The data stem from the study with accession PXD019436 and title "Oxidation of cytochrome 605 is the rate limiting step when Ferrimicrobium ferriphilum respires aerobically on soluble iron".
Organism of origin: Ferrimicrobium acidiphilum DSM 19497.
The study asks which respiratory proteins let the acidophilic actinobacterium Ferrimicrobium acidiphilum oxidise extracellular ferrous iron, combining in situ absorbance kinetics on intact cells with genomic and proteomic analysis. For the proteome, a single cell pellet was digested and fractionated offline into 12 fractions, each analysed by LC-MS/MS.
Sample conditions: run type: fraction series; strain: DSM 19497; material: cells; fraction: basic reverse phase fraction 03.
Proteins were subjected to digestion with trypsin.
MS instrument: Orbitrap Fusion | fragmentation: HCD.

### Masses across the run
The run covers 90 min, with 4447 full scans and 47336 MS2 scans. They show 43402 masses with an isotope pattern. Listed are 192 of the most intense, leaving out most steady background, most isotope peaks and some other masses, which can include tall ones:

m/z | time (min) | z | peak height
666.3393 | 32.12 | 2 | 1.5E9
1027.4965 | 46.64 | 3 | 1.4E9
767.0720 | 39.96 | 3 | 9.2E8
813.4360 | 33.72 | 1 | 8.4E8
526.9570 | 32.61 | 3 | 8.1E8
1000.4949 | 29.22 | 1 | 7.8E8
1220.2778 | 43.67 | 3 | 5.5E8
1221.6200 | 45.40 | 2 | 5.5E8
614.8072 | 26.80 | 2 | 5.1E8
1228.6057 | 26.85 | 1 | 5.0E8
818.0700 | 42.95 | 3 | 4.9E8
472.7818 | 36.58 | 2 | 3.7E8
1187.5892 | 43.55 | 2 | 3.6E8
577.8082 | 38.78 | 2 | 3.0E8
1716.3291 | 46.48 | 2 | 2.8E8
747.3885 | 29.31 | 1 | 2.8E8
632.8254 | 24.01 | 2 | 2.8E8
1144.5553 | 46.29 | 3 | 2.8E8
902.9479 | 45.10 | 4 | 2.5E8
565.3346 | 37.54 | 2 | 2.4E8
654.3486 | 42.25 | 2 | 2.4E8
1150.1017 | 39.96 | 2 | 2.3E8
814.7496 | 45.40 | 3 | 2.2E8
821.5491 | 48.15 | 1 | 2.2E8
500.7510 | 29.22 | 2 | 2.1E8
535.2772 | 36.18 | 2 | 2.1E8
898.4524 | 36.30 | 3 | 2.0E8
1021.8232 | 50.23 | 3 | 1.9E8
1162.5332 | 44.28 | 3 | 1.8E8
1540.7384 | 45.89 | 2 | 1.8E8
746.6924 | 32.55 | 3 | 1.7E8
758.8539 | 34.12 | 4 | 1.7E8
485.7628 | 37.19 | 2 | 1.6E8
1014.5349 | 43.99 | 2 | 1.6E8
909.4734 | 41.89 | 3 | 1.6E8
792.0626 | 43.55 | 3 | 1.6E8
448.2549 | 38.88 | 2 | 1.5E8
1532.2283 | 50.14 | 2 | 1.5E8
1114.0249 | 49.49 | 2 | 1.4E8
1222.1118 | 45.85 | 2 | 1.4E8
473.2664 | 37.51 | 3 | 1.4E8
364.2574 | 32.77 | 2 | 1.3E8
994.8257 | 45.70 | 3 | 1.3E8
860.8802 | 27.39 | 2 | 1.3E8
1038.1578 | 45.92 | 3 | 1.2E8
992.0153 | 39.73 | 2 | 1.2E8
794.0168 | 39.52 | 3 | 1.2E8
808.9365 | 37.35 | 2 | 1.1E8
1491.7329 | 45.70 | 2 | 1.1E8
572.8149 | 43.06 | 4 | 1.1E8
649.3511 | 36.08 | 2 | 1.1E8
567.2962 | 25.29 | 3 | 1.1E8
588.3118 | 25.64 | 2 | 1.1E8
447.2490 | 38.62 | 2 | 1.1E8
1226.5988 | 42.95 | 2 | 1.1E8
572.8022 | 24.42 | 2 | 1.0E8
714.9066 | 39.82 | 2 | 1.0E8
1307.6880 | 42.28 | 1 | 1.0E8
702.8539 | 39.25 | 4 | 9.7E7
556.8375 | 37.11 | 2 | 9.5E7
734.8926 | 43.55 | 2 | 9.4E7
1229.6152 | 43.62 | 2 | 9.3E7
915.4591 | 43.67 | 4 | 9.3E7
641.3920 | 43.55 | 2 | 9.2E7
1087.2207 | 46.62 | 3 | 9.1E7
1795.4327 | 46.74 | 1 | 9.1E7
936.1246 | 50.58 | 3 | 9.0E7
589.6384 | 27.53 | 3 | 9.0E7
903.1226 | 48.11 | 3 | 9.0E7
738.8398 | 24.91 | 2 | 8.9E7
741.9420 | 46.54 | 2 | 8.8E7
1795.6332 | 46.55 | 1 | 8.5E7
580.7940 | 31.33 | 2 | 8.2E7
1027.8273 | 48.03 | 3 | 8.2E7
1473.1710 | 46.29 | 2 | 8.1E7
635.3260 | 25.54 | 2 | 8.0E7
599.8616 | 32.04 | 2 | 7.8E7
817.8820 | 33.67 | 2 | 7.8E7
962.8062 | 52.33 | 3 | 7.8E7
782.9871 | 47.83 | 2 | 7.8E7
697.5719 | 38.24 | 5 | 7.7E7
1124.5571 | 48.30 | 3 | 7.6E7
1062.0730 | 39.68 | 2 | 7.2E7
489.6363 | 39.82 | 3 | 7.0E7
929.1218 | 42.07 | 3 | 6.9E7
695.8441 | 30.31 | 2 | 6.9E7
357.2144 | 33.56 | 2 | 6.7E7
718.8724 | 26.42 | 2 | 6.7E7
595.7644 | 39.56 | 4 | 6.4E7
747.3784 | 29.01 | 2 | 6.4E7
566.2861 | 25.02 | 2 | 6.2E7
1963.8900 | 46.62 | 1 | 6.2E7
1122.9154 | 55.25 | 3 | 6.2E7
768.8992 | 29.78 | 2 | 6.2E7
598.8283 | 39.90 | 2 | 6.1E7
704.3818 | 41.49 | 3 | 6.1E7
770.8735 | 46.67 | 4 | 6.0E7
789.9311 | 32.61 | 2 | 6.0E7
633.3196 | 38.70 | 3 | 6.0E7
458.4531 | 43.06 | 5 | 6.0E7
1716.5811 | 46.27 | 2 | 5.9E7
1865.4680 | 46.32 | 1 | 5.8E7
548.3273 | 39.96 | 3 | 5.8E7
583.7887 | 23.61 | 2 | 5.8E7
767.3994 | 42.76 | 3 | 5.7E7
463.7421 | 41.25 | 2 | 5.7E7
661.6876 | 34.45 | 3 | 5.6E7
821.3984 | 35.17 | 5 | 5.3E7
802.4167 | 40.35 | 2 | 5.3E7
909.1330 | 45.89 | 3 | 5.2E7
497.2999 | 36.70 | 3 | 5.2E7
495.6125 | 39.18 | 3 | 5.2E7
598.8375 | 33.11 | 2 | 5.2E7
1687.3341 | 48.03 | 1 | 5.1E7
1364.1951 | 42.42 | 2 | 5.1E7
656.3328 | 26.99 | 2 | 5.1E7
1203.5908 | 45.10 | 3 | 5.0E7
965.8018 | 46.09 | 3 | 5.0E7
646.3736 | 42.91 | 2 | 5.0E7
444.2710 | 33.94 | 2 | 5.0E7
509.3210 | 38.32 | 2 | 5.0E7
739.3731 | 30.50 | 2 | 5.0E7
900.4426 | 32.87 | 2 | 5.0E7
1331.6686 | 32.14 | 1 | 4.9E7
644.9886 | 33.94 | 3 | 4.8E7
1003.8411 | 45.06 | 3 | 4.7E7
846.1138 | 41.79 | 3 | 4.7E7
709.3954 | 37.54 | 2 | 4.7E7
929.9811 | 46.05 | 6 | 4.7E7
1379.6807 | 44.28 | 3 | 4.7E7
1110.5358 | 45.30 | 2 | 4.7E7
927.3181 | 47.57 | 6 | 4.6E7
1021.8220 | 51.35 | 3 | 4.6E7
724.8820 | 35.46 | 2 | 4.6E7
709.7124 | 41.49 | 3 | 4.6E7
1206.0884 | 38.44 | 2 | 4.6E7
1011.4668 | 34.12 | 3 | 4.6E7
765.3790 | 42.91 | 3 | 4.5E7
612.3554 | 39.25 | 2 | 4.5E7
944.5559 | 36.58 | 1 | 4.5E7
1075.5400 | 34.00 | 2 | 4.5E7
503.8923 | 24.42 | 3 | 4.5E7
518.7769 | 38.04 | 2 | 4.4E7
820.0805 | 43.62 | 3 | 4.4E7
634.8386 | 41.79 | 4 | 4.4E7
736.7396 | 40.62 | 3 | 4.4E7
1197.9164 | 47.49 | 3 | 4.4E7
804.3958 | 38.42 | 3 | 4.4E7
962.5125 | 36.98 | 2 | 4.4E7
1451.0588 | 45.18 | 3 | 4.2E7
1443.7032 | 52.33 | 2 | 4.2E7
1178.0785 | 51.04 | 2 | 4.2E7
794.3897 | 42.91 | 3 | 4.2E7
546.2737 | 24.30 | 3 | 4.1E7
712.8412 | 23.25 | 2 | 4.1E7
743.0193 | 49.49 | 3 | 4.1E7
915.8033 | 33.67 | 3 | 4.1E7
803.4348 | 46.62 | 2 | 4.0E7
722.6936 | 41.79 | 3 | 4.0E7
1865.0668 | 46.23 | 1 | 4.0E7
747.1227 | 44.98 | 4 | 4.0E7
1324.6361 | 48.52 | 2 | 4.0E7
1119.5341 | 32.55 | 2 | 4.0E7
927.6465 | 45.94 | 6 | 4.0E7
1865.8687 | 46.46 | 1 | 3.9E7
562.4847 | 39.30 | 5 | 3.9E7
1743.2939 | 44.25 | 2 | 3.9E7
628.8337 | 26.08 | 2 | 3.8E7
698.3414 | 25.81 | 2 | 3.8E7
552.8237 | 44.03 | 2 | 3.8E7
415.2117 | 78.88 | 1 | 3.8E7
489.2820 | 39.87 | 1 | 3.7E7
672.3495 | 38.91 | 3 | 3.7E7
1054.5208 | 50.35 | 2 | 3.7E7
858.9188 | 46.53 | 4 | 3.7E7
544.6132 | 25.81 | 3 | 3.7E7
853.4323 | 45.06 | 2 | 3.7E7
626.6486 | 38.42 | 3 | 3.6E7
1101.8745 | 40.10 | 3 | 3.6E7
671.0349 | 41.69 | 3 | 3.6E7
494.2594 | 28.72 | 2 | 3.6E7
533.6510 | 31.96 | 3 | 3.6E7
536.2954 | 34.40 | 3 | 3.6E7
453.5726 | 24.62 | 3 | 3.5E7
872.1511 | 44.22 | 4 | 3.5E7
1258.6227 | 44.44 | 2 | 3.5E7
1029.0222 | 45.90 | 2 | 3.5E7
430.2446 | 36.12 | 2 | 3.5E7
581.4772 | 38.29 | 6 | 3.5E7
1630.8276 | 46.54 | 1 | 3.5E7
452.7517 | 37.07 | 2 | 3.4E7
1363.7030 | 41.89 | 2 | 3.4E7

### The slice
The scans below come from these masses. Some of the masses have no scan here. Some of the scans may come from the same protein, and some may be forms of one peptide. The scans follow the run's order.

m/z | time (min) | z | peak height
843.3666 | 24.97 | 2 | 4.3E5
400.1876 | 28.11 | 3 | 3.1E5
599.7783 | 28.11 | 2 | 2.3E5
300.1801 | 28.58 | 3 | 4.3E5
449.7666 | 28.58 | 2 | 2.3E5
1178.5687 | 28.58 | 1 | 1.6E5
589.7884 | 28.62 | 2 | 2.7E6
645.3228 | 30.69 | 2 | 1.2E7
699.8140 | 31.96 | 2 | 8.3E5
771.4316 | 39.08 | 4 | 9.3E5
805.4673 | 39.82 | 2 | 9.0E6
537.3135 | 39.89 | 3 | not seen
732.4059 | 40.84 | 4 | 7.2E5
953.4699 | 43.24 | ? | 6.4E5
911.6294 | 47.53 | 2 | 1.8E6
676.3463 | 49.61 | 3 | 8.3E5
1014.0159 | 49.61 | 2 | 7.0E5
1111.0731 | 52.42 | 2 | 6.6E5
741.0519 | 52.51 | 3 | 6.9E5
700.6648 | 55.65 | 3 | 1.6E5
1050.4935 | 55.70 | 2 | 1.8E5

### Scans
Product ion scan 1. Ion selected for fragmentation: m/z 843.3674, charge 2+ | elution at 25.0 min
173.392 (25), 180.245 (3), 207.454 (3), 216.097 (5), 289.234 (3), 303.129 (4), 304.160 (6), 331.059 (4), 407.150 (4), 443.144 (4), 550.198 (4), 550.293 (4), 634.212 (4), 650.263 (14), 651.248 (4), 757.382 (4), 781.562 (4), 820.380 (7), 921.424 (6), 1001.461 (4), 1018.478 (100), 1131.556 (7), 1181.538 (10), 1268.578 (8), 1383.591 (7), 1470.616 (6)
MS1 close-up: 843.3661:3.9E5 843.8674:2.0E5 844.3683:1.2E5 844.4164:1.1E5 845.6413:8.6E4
Identified fragments: y2 304.16 | y6 650.26 | y8 820.38 | y9 921.42 | y10 1018.48 | y11 1181.54 | y12 1268.58 | y13 1383.59 | y14 1470.62 | b2 216.10 | b3 303.13 | y10-NH3 1001.46
Leading candidate: TNSDSYPTGLGSSDER (secure, 99%)
Protein: citrate synthase (unknown stereospecificity) (gltA, A0A0D8FQN2)

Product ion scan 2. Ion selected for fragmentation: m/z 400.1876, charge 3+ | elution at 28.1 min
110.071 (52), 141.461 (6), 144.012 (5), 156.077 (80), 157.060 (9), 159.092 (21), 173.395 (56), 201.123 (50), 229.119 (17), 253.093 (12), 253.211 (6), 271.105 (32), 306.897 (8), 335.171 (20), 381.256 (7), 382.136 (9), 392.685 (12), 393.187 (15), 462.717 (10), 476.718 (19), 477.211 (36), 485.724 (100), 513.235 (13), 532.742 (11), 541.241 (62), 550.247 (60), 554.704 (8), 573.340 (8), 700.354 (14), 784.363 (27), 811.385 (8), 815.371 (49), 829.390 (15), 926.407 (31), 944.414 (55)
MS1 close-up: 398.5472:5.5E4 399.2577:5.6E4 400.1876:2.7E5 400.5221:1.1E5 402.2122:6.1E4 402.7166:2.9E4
Identified fragments: y1 156.08 | y2 271.11 | y4 513.24 | y5^2 335.17 | y6 784.36 | y6^2 392.69 | y7^2 485.72 | y8^2 550.25 | b2 229.12 | y2-H2O 253.09 | y3-H2O 382.14 | y7-H2O^2 476.72 | y7-NH3^2 477.21 | y8-H2O^2 541.24 | a2 201.12 | imm(H) 110.07 | imm(W) 159.09
Leading candidate: VEWDRIEDH (secure, 99%)
Protein: Antibiotic biosynthesis monooxygenase (FEAC_25900, A0A0D8FQZ0)

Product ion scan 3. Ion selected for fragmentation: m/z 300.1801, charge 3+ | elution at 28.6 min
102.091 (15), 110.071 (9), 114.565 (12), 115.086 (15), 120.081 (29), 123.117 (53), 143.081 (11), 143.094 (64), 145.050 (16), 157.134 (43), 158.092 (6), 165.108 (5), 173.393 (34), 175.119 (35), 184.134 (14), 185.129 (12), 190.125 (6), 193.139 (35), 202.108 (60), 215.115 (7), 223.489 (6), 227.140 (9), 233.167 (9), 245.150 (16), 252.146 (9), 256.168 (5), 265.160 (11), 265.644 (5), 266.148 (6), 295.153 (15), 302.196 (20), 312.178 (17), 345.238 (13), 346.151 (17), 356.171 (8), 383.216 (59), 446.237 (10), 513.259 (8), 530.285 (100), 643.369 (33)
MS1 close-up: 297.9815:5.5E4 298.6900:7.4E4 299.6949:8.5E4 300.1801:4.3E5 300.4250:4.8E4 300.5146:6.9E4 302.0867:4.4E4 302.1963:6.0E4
Identified fragments: y1 175.12 | y2 312.18 | y3 383.22 | y4 530.29 | y4^2 265.64 | y5 643.37 | b2 185.13 | b3 256.17 | y1-NH3 158.09 | y2-NH3 295.15 | y4-NH3 513.26 | a2 157.13 | int AA-CO 115.09 | int AA 143.08 | int FAH 356.17 | imm(H) 110.07 | imm(F) 120.08
Leading candidate: LAALFAHR (secure, 99%)
Protein: HTH-type transcriptional regulatory protein GabR (gabR, A0A0D8FXC1)

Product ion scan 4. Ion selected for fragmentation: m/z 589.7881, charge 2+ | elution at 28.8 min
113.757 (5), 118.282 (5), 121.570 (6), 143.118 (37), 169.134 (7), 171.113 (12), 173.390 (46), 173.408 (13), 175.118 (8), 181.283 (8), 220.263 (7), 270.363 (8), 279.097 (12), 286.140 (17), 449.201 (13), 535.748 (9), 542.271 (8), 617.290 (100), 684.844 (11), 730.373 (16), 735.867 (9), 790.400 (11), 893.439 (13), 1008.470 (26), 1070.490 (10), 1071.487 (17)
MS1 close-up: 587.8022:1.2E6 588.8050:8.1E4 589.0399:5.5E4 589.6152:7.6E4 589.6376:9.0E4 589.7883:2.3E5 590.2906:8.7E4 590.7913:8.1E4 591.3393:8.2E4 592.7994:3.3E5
Identified fragments: y1 175.12 | y5 617.29 | y6 730.37 | y7 893.44 | y8 1008.47 | b2 171.11 | b3 286.14 | b4 449.20 | a2 143.12 | int DY 279.10
Leading candidate: GIDYIPESER (secure, 99%)
Protein: Permease for cytosine/purine, uracil, thiamine, allantoin (FEAC_16370, A0A0D8FUC2)

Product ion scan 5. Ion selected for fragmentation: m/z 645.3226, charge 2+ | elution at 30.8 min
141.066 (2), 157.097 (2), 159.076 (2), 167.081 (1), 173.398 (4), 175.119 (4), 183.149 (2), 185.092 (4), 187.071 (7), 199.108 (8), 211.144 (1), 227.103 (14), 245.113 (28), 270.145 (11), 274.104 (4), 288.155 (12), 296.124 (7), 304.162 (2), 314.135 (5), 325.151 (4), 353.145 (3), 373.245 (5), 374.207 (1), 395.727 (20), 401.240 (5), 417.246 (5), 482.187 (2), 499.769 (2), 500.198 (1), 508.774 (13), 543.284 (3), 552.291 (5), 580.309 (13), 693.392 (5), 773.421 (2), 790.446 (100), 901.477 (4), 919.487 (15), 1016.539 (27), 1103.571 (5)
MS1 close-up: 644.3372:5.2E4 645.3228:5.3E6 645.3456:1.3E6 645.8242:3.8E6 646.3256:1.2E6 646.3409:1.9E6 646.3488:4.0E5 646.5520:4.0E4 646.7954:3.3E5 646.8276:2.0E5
Identified fragments: y1 175.12 | y2 304.16 | y3 417.25 | y4 580.31 | y5 693.39 | y6 790.45 | y6^2 395.73 | y7 919.49 | y8 1016.54 | y8^2 508.77 | y9 1103.57 | y9^2 552.29 | b2 187.07 | b3 274.10 | b5 500.20 | y6-NH3 773.42 | y7-H2O 901.48 | y8-H2O^2 499.77 | y9-H2O^2 543.28 | b4-H2O 353.15 | b5-H2O 482.19 | a2 159.08 | int SP-CO 157.10 | int SP-H2O 167.08 | int PI-CO 183.15 | int SP 185.09 | int PE-CO 199.11 | int PI 211.14 | int PE 227.10 | int SPE-H2O 296.12 | int SPE 314.14 | int PIY 374.21
Leading candidate: ADSPEPIYLER (secure, 99%)
Protein: aminomethyltransferase (gcvT, A0A0D8FXL8)

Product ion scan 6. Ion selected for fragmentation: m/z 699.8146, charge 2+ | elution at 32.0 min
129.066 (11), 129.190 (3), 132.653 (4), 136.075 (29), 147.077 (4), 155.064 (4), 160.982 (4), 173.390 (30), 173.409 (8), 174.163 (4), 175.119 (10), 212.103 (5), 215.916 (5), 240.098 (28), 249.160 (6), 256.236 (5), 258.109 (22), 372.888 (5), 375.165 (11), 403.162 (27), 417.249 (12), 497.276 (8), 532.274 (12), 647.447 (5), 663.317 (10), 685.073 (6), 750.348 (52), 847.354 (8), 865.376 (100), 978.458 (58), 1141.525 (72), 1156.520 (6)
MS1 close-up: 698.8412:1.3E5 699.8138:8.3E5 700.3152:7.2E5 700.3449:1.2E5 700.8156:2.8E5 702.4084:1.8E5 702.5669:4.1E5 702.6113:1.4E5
Identified fragments: y1 175.12 | y3 417.25 | y4 532.27 | y5 663.32 | y6 750.35 | y7 865.38 | y8 978.46 | y9 1141.53 | b2 258.11 | b2-H2O 240.10 | b3-H2O 403.16 | imm(Y) 136.08
Leading candidate: EQYLDSMDIER (secure, 99%)
Protein: Elongation factor 4 (lepA, A0A0D8FUR6)

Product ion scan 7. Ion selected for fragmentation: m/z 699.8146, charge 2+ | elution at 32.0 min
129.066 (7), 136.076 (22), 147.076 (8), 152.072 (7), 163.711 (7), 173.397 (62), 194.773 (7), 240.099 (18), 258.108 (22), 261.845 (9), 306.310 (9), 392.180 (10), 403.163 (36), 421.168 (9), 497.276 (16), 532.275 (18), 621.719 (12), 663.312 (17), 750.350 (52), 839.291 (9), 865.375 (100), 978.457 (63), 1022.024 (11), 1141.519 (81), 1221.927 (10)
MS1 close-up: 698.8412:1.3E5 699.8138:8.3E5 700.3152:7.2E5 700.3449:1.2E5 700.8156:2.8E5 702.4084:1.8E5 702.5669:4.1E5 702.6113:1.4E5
Same precursor as scan 6 and at about the same time. Shared peaks include that scan's b2, y4, y5, y6, y7, y8 and y9.
Identified fragments: y4 532.28 | y5 663.31 | y6 750.35 | y7 865.38 | y8 978.46 | y9 1141.52 | b2 258.11 | b3 421.17 | b2-H2O 240.10 | b3-H2O 403.16 | int YLD 392.18 | imm(Y) 136.08
Leading candidate: EQYLDSMDIER (secure, 99%)
Protein: Elongation factor 4 (lepA, A0A0D8FUR6)

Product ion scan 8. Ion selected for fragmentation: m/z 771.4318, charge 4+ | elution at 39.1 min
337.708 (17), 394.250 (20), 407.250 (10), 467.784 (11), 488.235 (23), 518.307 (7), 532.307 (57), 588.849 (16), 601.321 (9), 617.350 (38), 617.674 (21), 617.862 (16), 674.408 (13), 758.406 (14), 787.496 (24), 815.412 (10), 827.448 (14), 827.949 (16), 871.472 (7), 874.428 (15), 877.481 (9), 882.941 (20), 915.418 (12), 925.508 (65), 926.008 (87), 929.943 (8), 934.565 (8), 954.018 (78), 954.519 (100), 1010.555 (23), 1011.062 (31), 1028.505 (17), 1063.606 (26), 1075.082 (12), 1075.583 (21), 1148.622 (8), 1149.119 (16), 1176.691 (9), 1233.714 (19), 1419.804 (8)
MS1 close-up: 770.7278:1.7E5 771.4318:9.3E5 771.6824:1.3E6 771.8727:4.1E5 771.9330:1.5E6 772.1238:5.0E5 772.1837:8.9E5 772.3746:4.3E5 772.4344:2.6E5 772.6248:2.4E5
Identified fragments: y4 488.24 | y5 601.32 | y15^2 827.45 | y17^2 925.51 | y18^2 954.02 | y19^2 1010.56 | y20^2 1075.08 | y21^2 1148.62 | b3 407.25 | b6 674.41 | b6^2 337.71 | b7 787.50 | b7^2 394.25 | b8 934.57 | b8^2 467.78 | b9 1063.61 | b9^2 532.31 | b10 1176.69 | b10^2 588.85 | b11 1233.71 | y15^2+i 827.95 | y17^2+i 926.01 | y18^2+i 954.52 | y19^2+i 1011.06 | y20^2+i 1075.58 | y21^2+i 1149.12
Leading candidate: RLHPVALFELGPVVQRPTESAAILPDEK (probable, 90%)
Protein: Phenylalanine--tRNA ligase beta subunit (pheT, A0A0D8FSR6)

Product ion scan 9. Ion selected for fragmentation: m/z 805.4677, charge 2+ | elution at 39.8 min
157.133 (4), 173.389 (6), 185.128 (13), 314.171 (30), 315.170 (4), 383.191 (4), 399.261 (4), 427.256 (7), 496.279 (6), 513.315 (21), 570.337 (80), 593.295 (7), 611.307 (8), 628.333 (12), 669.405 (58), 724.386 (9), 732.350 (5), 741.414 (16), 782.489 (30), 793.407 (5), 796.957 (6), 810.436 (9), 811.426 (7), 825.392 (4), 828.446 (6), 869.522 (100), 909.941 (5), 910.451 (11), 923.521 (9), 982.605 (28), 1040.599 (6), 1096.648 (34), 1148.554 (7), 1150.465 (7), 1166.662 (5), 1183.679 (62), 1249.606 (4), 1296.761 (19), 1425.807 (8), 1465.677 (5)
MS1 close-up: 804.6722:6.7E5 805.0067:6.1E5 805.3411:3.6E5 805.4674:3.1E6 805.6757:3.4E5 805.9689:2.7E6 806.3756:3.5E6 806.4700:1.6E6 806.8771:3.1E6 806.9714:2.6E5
Identified fragments: y4 513.32 | y5 570.34 | y6 669.41 | y7 782.49 | y8 869.52 | y9 982.61 | y10 1096.65 | y11 1183.68 | y12 1296.76 | y13 1425.81 | b2 185.13 | b3 314.17 | b4 427.26 | b6 628.33 | b7 741.41 | b8 828.45 | b10 1040.60 | y11-NH3 1166.66 | b5-H2O 496.28 | b6-NH3 611.31 | b7-NH3 724.39 | b8-H2O 810.44 | b8-NH3 811.43 | b9-H2O 923.52 | a2 157.13 | a4 399.26 | parent-NH3^2 796.96
Leading candidate: IAELSNLSIVGPLQR (secure, 99%)
Protein: Phenylalanine--tRNA ligase beta subunit (pheT, A0A0D8FSR6)

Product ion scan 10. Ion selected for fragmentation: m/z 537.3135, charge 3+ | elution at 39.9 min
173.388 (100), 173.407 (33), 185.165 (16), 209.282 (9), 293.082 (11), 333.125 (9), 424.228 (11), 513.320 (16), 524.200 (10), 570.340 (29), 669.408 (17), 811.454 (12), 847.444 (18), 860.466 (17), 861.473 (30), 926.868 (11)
The same neutral mass as scan 9, in a different charge state and at about the same time. The peaks in common include that scan's y4, y5 and y6.
Identified fragments: y4 513.32 | y5 570.34 | y6 669.41
Leading candidate: IAELSNLSIVGPLQR (uncertain, 60%)
Protein: Phenylalanine--tRNA ligase beta subunit (pheT, A0A0D8FSR6), if the peptide is right

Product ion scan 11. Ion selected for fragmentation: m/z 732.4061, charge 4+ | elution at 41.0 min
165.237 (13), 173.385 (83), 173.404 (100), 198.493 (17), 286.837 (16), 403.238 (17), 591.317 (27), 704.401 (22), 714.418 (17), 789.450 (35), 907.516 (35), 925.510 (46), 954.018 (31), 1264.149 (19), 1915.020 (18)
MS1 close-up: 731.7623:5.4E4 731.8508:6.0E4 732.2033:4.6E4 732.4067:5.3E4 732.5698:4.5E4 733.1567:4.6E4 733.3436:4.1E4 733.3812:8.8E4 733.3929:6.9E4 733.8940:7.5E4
Against scan 8, the neutral mass is about 156.10 Da lighter. The peaks in common include scan 8's y17^2 and y18^2. Shifted by that mass: scan 8's b9 to 907.52 (b8 here).
Identified fragments: y17^2 925.51 | y18^2 954.02 | b8 907.52
Leading candidate: LHPVALFELGPVVQRPTESAAILPDEK (uncertain, 60%)
Protein: Phenylalanine--tRNA ligase beta subunit (pheT, A0A0D8FSR6), if the peptide is right

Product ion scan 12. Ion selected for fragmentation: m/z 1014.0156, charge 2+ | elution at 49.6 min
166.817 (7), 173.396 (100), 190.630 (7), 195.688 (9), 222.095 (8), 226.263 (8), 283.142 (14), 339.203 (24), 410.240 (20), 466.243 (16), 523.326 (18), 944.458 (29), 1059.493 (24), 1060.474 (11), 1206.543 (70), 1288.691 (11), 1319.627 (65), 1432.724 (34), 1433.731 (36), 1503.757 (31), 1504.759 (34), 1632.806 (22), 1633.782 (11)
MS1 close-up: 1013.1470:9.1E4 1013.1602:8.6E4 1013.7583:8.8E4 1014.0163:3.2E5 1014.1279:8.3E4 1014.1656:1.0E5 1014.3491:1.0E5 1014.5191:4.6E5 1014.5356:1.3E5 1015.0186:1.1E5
Identified fragments: y3 466.24 | y7 944.46 | y8 1059.49 | y9 1206.54 | y10 1319.63 | y11 1432.72 | y12 1503.76 | b3 283.14 | int PLQ 339.20 | int APLQ 410.24 | int PLQAL 523.33 | y11+i 1433.73 | y12+i 1504.76
Leading candidate: NAPLQALIFDSLYDQYR (secure, 99%)
Protein: Elongation factor 4 (lepA, A0A0D8FUR6)

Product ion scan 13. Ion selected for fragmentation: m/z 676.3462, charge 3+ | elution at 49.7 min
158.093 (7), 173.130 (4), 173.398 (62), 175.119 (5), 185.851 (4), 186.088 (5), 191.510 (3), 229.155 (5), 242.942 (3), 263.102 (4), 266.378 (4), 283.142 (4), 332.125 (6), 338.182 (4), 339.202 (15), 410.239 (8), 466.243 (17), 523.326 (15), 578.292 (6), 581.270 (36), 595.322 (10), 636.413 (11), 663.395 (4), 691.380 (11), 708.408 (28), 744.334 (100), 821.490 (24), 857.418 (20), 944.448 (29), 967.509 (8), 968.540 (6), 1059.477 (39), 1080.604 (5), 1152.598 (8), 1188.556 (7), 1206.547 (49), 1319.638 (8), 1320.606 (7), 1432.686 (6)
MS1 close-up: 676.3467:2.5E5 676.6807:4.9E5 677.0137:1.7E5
Same neutral mass as scan 12, in a different charge state and at about the same time. Shared peaks include that scan's b3, y3, y7, y8, y9 and y10.
Identified fragments: y1 175.12 | y2 338.18 | y3 466.24 | y4 581.27 | y5 744.33 | y6 857.42 | y7 944.45 | y8 1059.48 | y9 1206.55 | y10 1319.64 | b2 186.09 | b3 283.14 | b6 595.32 | b7 708.41 | b8 821.49 | b6-NH3 578.29 | b7-NH3 691.38 | b11-H2O 1152.60 | a2 158.09 | int FD 263.10 | int PLQ 339.20 | int APLQ 410.24 | int PLQAL 523.33 | int PLQALI 636.41
Leading candidate: NAPLQALIFDSLYDQYR (secure, 99%)
Protein: Elongation factor 4 (lepA, A0A0D8FUR6)

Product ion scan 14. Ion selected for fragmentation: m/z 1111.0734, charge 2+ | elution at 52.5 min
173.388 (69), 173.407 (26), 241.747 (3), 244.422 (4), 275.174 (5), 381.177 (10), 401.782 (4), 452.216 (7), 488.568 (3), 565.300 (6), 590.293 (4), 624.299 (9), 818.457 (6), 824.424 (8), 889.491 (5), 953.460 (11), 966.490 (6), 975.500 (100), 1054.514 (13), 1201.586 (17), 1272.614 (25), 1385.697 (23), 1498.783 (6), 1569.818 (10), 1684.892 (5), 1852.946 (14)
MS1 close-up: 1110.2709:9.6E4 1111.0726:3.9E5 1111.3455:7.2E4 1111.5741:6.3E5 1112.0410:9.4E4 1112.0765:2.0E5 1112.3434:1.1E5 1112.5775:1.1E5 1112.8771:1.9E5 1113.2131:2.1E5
Identified fragments: y2 275.17 | y5 624.30 | y7 824.42 | y8 953.46 | y9 1054.51 | y10 1201.59 | y11 1272.61 | y12 1385.70 | y13 1498.78 | y14 1569.82 | y17 1852.95 | y18^2 975.50 | b17 1684.89 | y18-H2O^2 966.49 | b9-H2O 818.46 | int PPAD 381.18 | int PPADA 452.22 | int PPADAL 565.30
Leading candidate: LSAPPADALLAFTESLSFDQK (secure, 99%)
Protein: Argininosuccinate lyase (argH, A0A0D8FQB4)

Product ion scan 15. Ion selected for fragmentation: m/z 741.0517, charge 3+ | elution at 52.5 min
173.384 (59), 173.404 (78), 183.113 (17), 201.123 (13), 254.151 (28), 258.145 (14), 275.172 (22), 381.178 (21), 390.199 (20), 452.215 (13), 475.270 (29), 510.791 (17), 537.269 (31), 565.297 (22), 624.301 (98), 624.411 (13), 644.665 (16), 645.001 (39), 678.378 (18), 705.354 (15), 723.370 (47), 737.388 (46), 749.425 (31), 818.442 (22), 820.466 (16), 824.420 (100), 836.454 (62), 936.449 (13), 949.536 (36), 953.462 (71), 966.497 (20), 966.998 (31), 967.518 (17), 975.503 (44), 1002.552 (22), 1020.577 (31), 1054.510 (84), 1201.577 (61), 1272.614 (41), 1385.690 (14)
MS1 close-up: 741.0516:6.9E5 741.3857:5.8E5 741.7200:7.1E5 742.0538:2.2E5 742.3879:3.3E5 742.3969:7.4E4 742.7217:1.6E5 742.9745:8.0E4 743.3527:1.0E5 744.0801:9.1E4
The same neutral mass as scan 14, at another charge and at about the same time. The peaks in common include that scan's y5, y7, y8, y9, y10, y11, y12 and y18^2.
Identified fragments: y2 275.17 | y3 390.20 | y4 537.27 | y5 624.30 | y6 737.39 | y7 824.42 | y8 953.46 | y9 1054.51 | y10 1201.58 | y11 1272.61 | y12 1385.69 | y18^2 975.50 | b2 201.12 | b8 723.37 | b9 836.45 | b10 949.54 | b11 1020.58 | y2-NH3 258.15 | y18-H2O^2 966.50 | b2-H2O 183.11 | b3-H2O 254.15 | b8-H2O 705.35 | b9-H2O 818.44 | int PPAD 381.18 | int PPADA 452.22 | int PPADAL 565.30 | y18-H2O^2+i 967.00
Leading candidate: LSAPPADALLAFTESLSFDQK (secure, 99%)
Protein: Argininosuccinate lyase (argH, A0A0D8FQB4)

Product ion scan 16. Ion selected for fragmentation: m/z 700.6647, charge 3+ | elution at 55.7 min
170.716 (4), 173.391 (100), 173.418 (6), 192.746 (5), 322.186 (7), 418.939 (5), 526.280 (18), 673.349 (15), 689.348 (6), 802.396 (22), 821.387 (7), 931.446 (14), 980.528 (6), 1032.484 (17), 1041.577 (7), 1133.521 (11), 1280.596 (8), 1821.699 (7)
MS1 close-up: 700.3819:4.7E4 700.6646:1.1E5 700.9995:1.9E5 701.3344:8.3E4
Identified fragments: y2 322.19 | y4 526.28 | y5 673.35 | y6 802.40 | y7 931.45 | y8 1032.48 | y9 1133.52 | y10 1280.60 | b6 689.35
Leading candidate: FAEEIVMFTTEEFGFFR (secure, 99%)
Protein: Argininosuccinate lyase (argH, A0A0D8FQB4)

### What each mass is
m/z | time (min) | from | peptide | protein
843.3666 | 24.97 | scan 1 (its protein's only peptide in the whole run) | TNSDSYPTGLGSSDER | gltA (rests on one peptide)
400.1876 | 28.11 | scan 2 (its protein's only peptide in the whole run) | VEWDRIEDH | Antibiotic biosynthesis monooxygenase (A0A0D8FQZ0) (rests on one peptide)
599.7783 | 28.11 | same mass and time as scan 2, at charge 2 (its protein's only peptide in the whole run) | VEWDRIEDH | Antibiotic biosynthesis monooxygenase (A0A0D8FQZ0) (rests on one peptide)
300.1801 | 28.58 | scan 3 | LAALFAHR | gabR
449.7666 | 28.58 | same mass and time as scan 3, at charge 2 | LAALFAHR | gabR
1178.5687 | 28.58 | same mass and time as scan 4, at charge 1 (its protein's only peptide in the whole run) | GIDYIPESER | Permease for cytosine/purine, uracil, thiamine, allantoin (A0A0D8FUC2) (rests on one peptide)
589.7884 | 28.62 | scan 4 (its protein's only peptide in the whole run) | GIDYIPESER | Permease for cytosine/purine, uracil, thiamine, allantoin (A0A0D8FUC2) (rests on one peptide)
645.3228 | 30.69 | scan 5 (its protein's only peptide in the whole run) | ADSPEPIYLER | gcvT (rests on one peptide)
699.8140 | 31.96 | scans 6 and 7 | EQYLDSMDIER | lepA
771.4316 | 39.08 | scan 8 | RLHPVALFELGPVVQRPTESAAILPDEK | pheT
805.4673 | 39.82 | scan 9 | IAELSNLSIVGPLQR | pheT
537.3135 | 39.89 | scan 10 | IAELSNLSIVGPLQR (uncertain) | pheT, if the peptide is right
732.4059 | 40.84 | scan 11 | LHPVALFELGPVVQRPTESAAILPDEK (uncertain) | pheT, if the peptide is right
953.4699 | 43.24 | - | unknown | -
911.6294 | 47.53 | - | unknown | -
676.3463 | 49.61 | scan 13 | NAPLQALIFDSLYDQYR | lepA
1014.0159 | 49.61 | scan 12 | NAPLQALIFDSLYDQYR | lepA
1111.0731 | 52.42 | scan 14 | LSAPPADALLAFTESLSFDQK | argH
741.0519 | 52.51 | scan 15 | LSAPPADALLAFTESLSFDQK | argH
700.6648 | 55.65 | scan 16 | FAEEIVMFTTEEFGFFR | argH
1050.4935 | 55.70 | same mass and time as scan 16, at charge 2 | FAEEIVMFTTEEFGFFR | argH

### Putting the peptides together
- Scans 6, 7, 12 and 13: 2 peptides of Elongation factor 4 (lepA, A0A0D8FUR6). These scans cover residues 41-51 and 186-202 of its 595 residues.
- Scans 8 and 9: 2 peptides of Phenylalanine--tRNA ligase beta subunit (pheT, A0A0D8FSR6). These scans cover residues 390-404 and 576-603 of its 807 residues. Scans 10 and 11 may belong here too.
- Scans 14, 15 and 16: 2 peptides of Argininosuccinate lyase (argH, A0A0D8FQB4). These scans cover residues 8-28 and 251-267 of its 466 residues.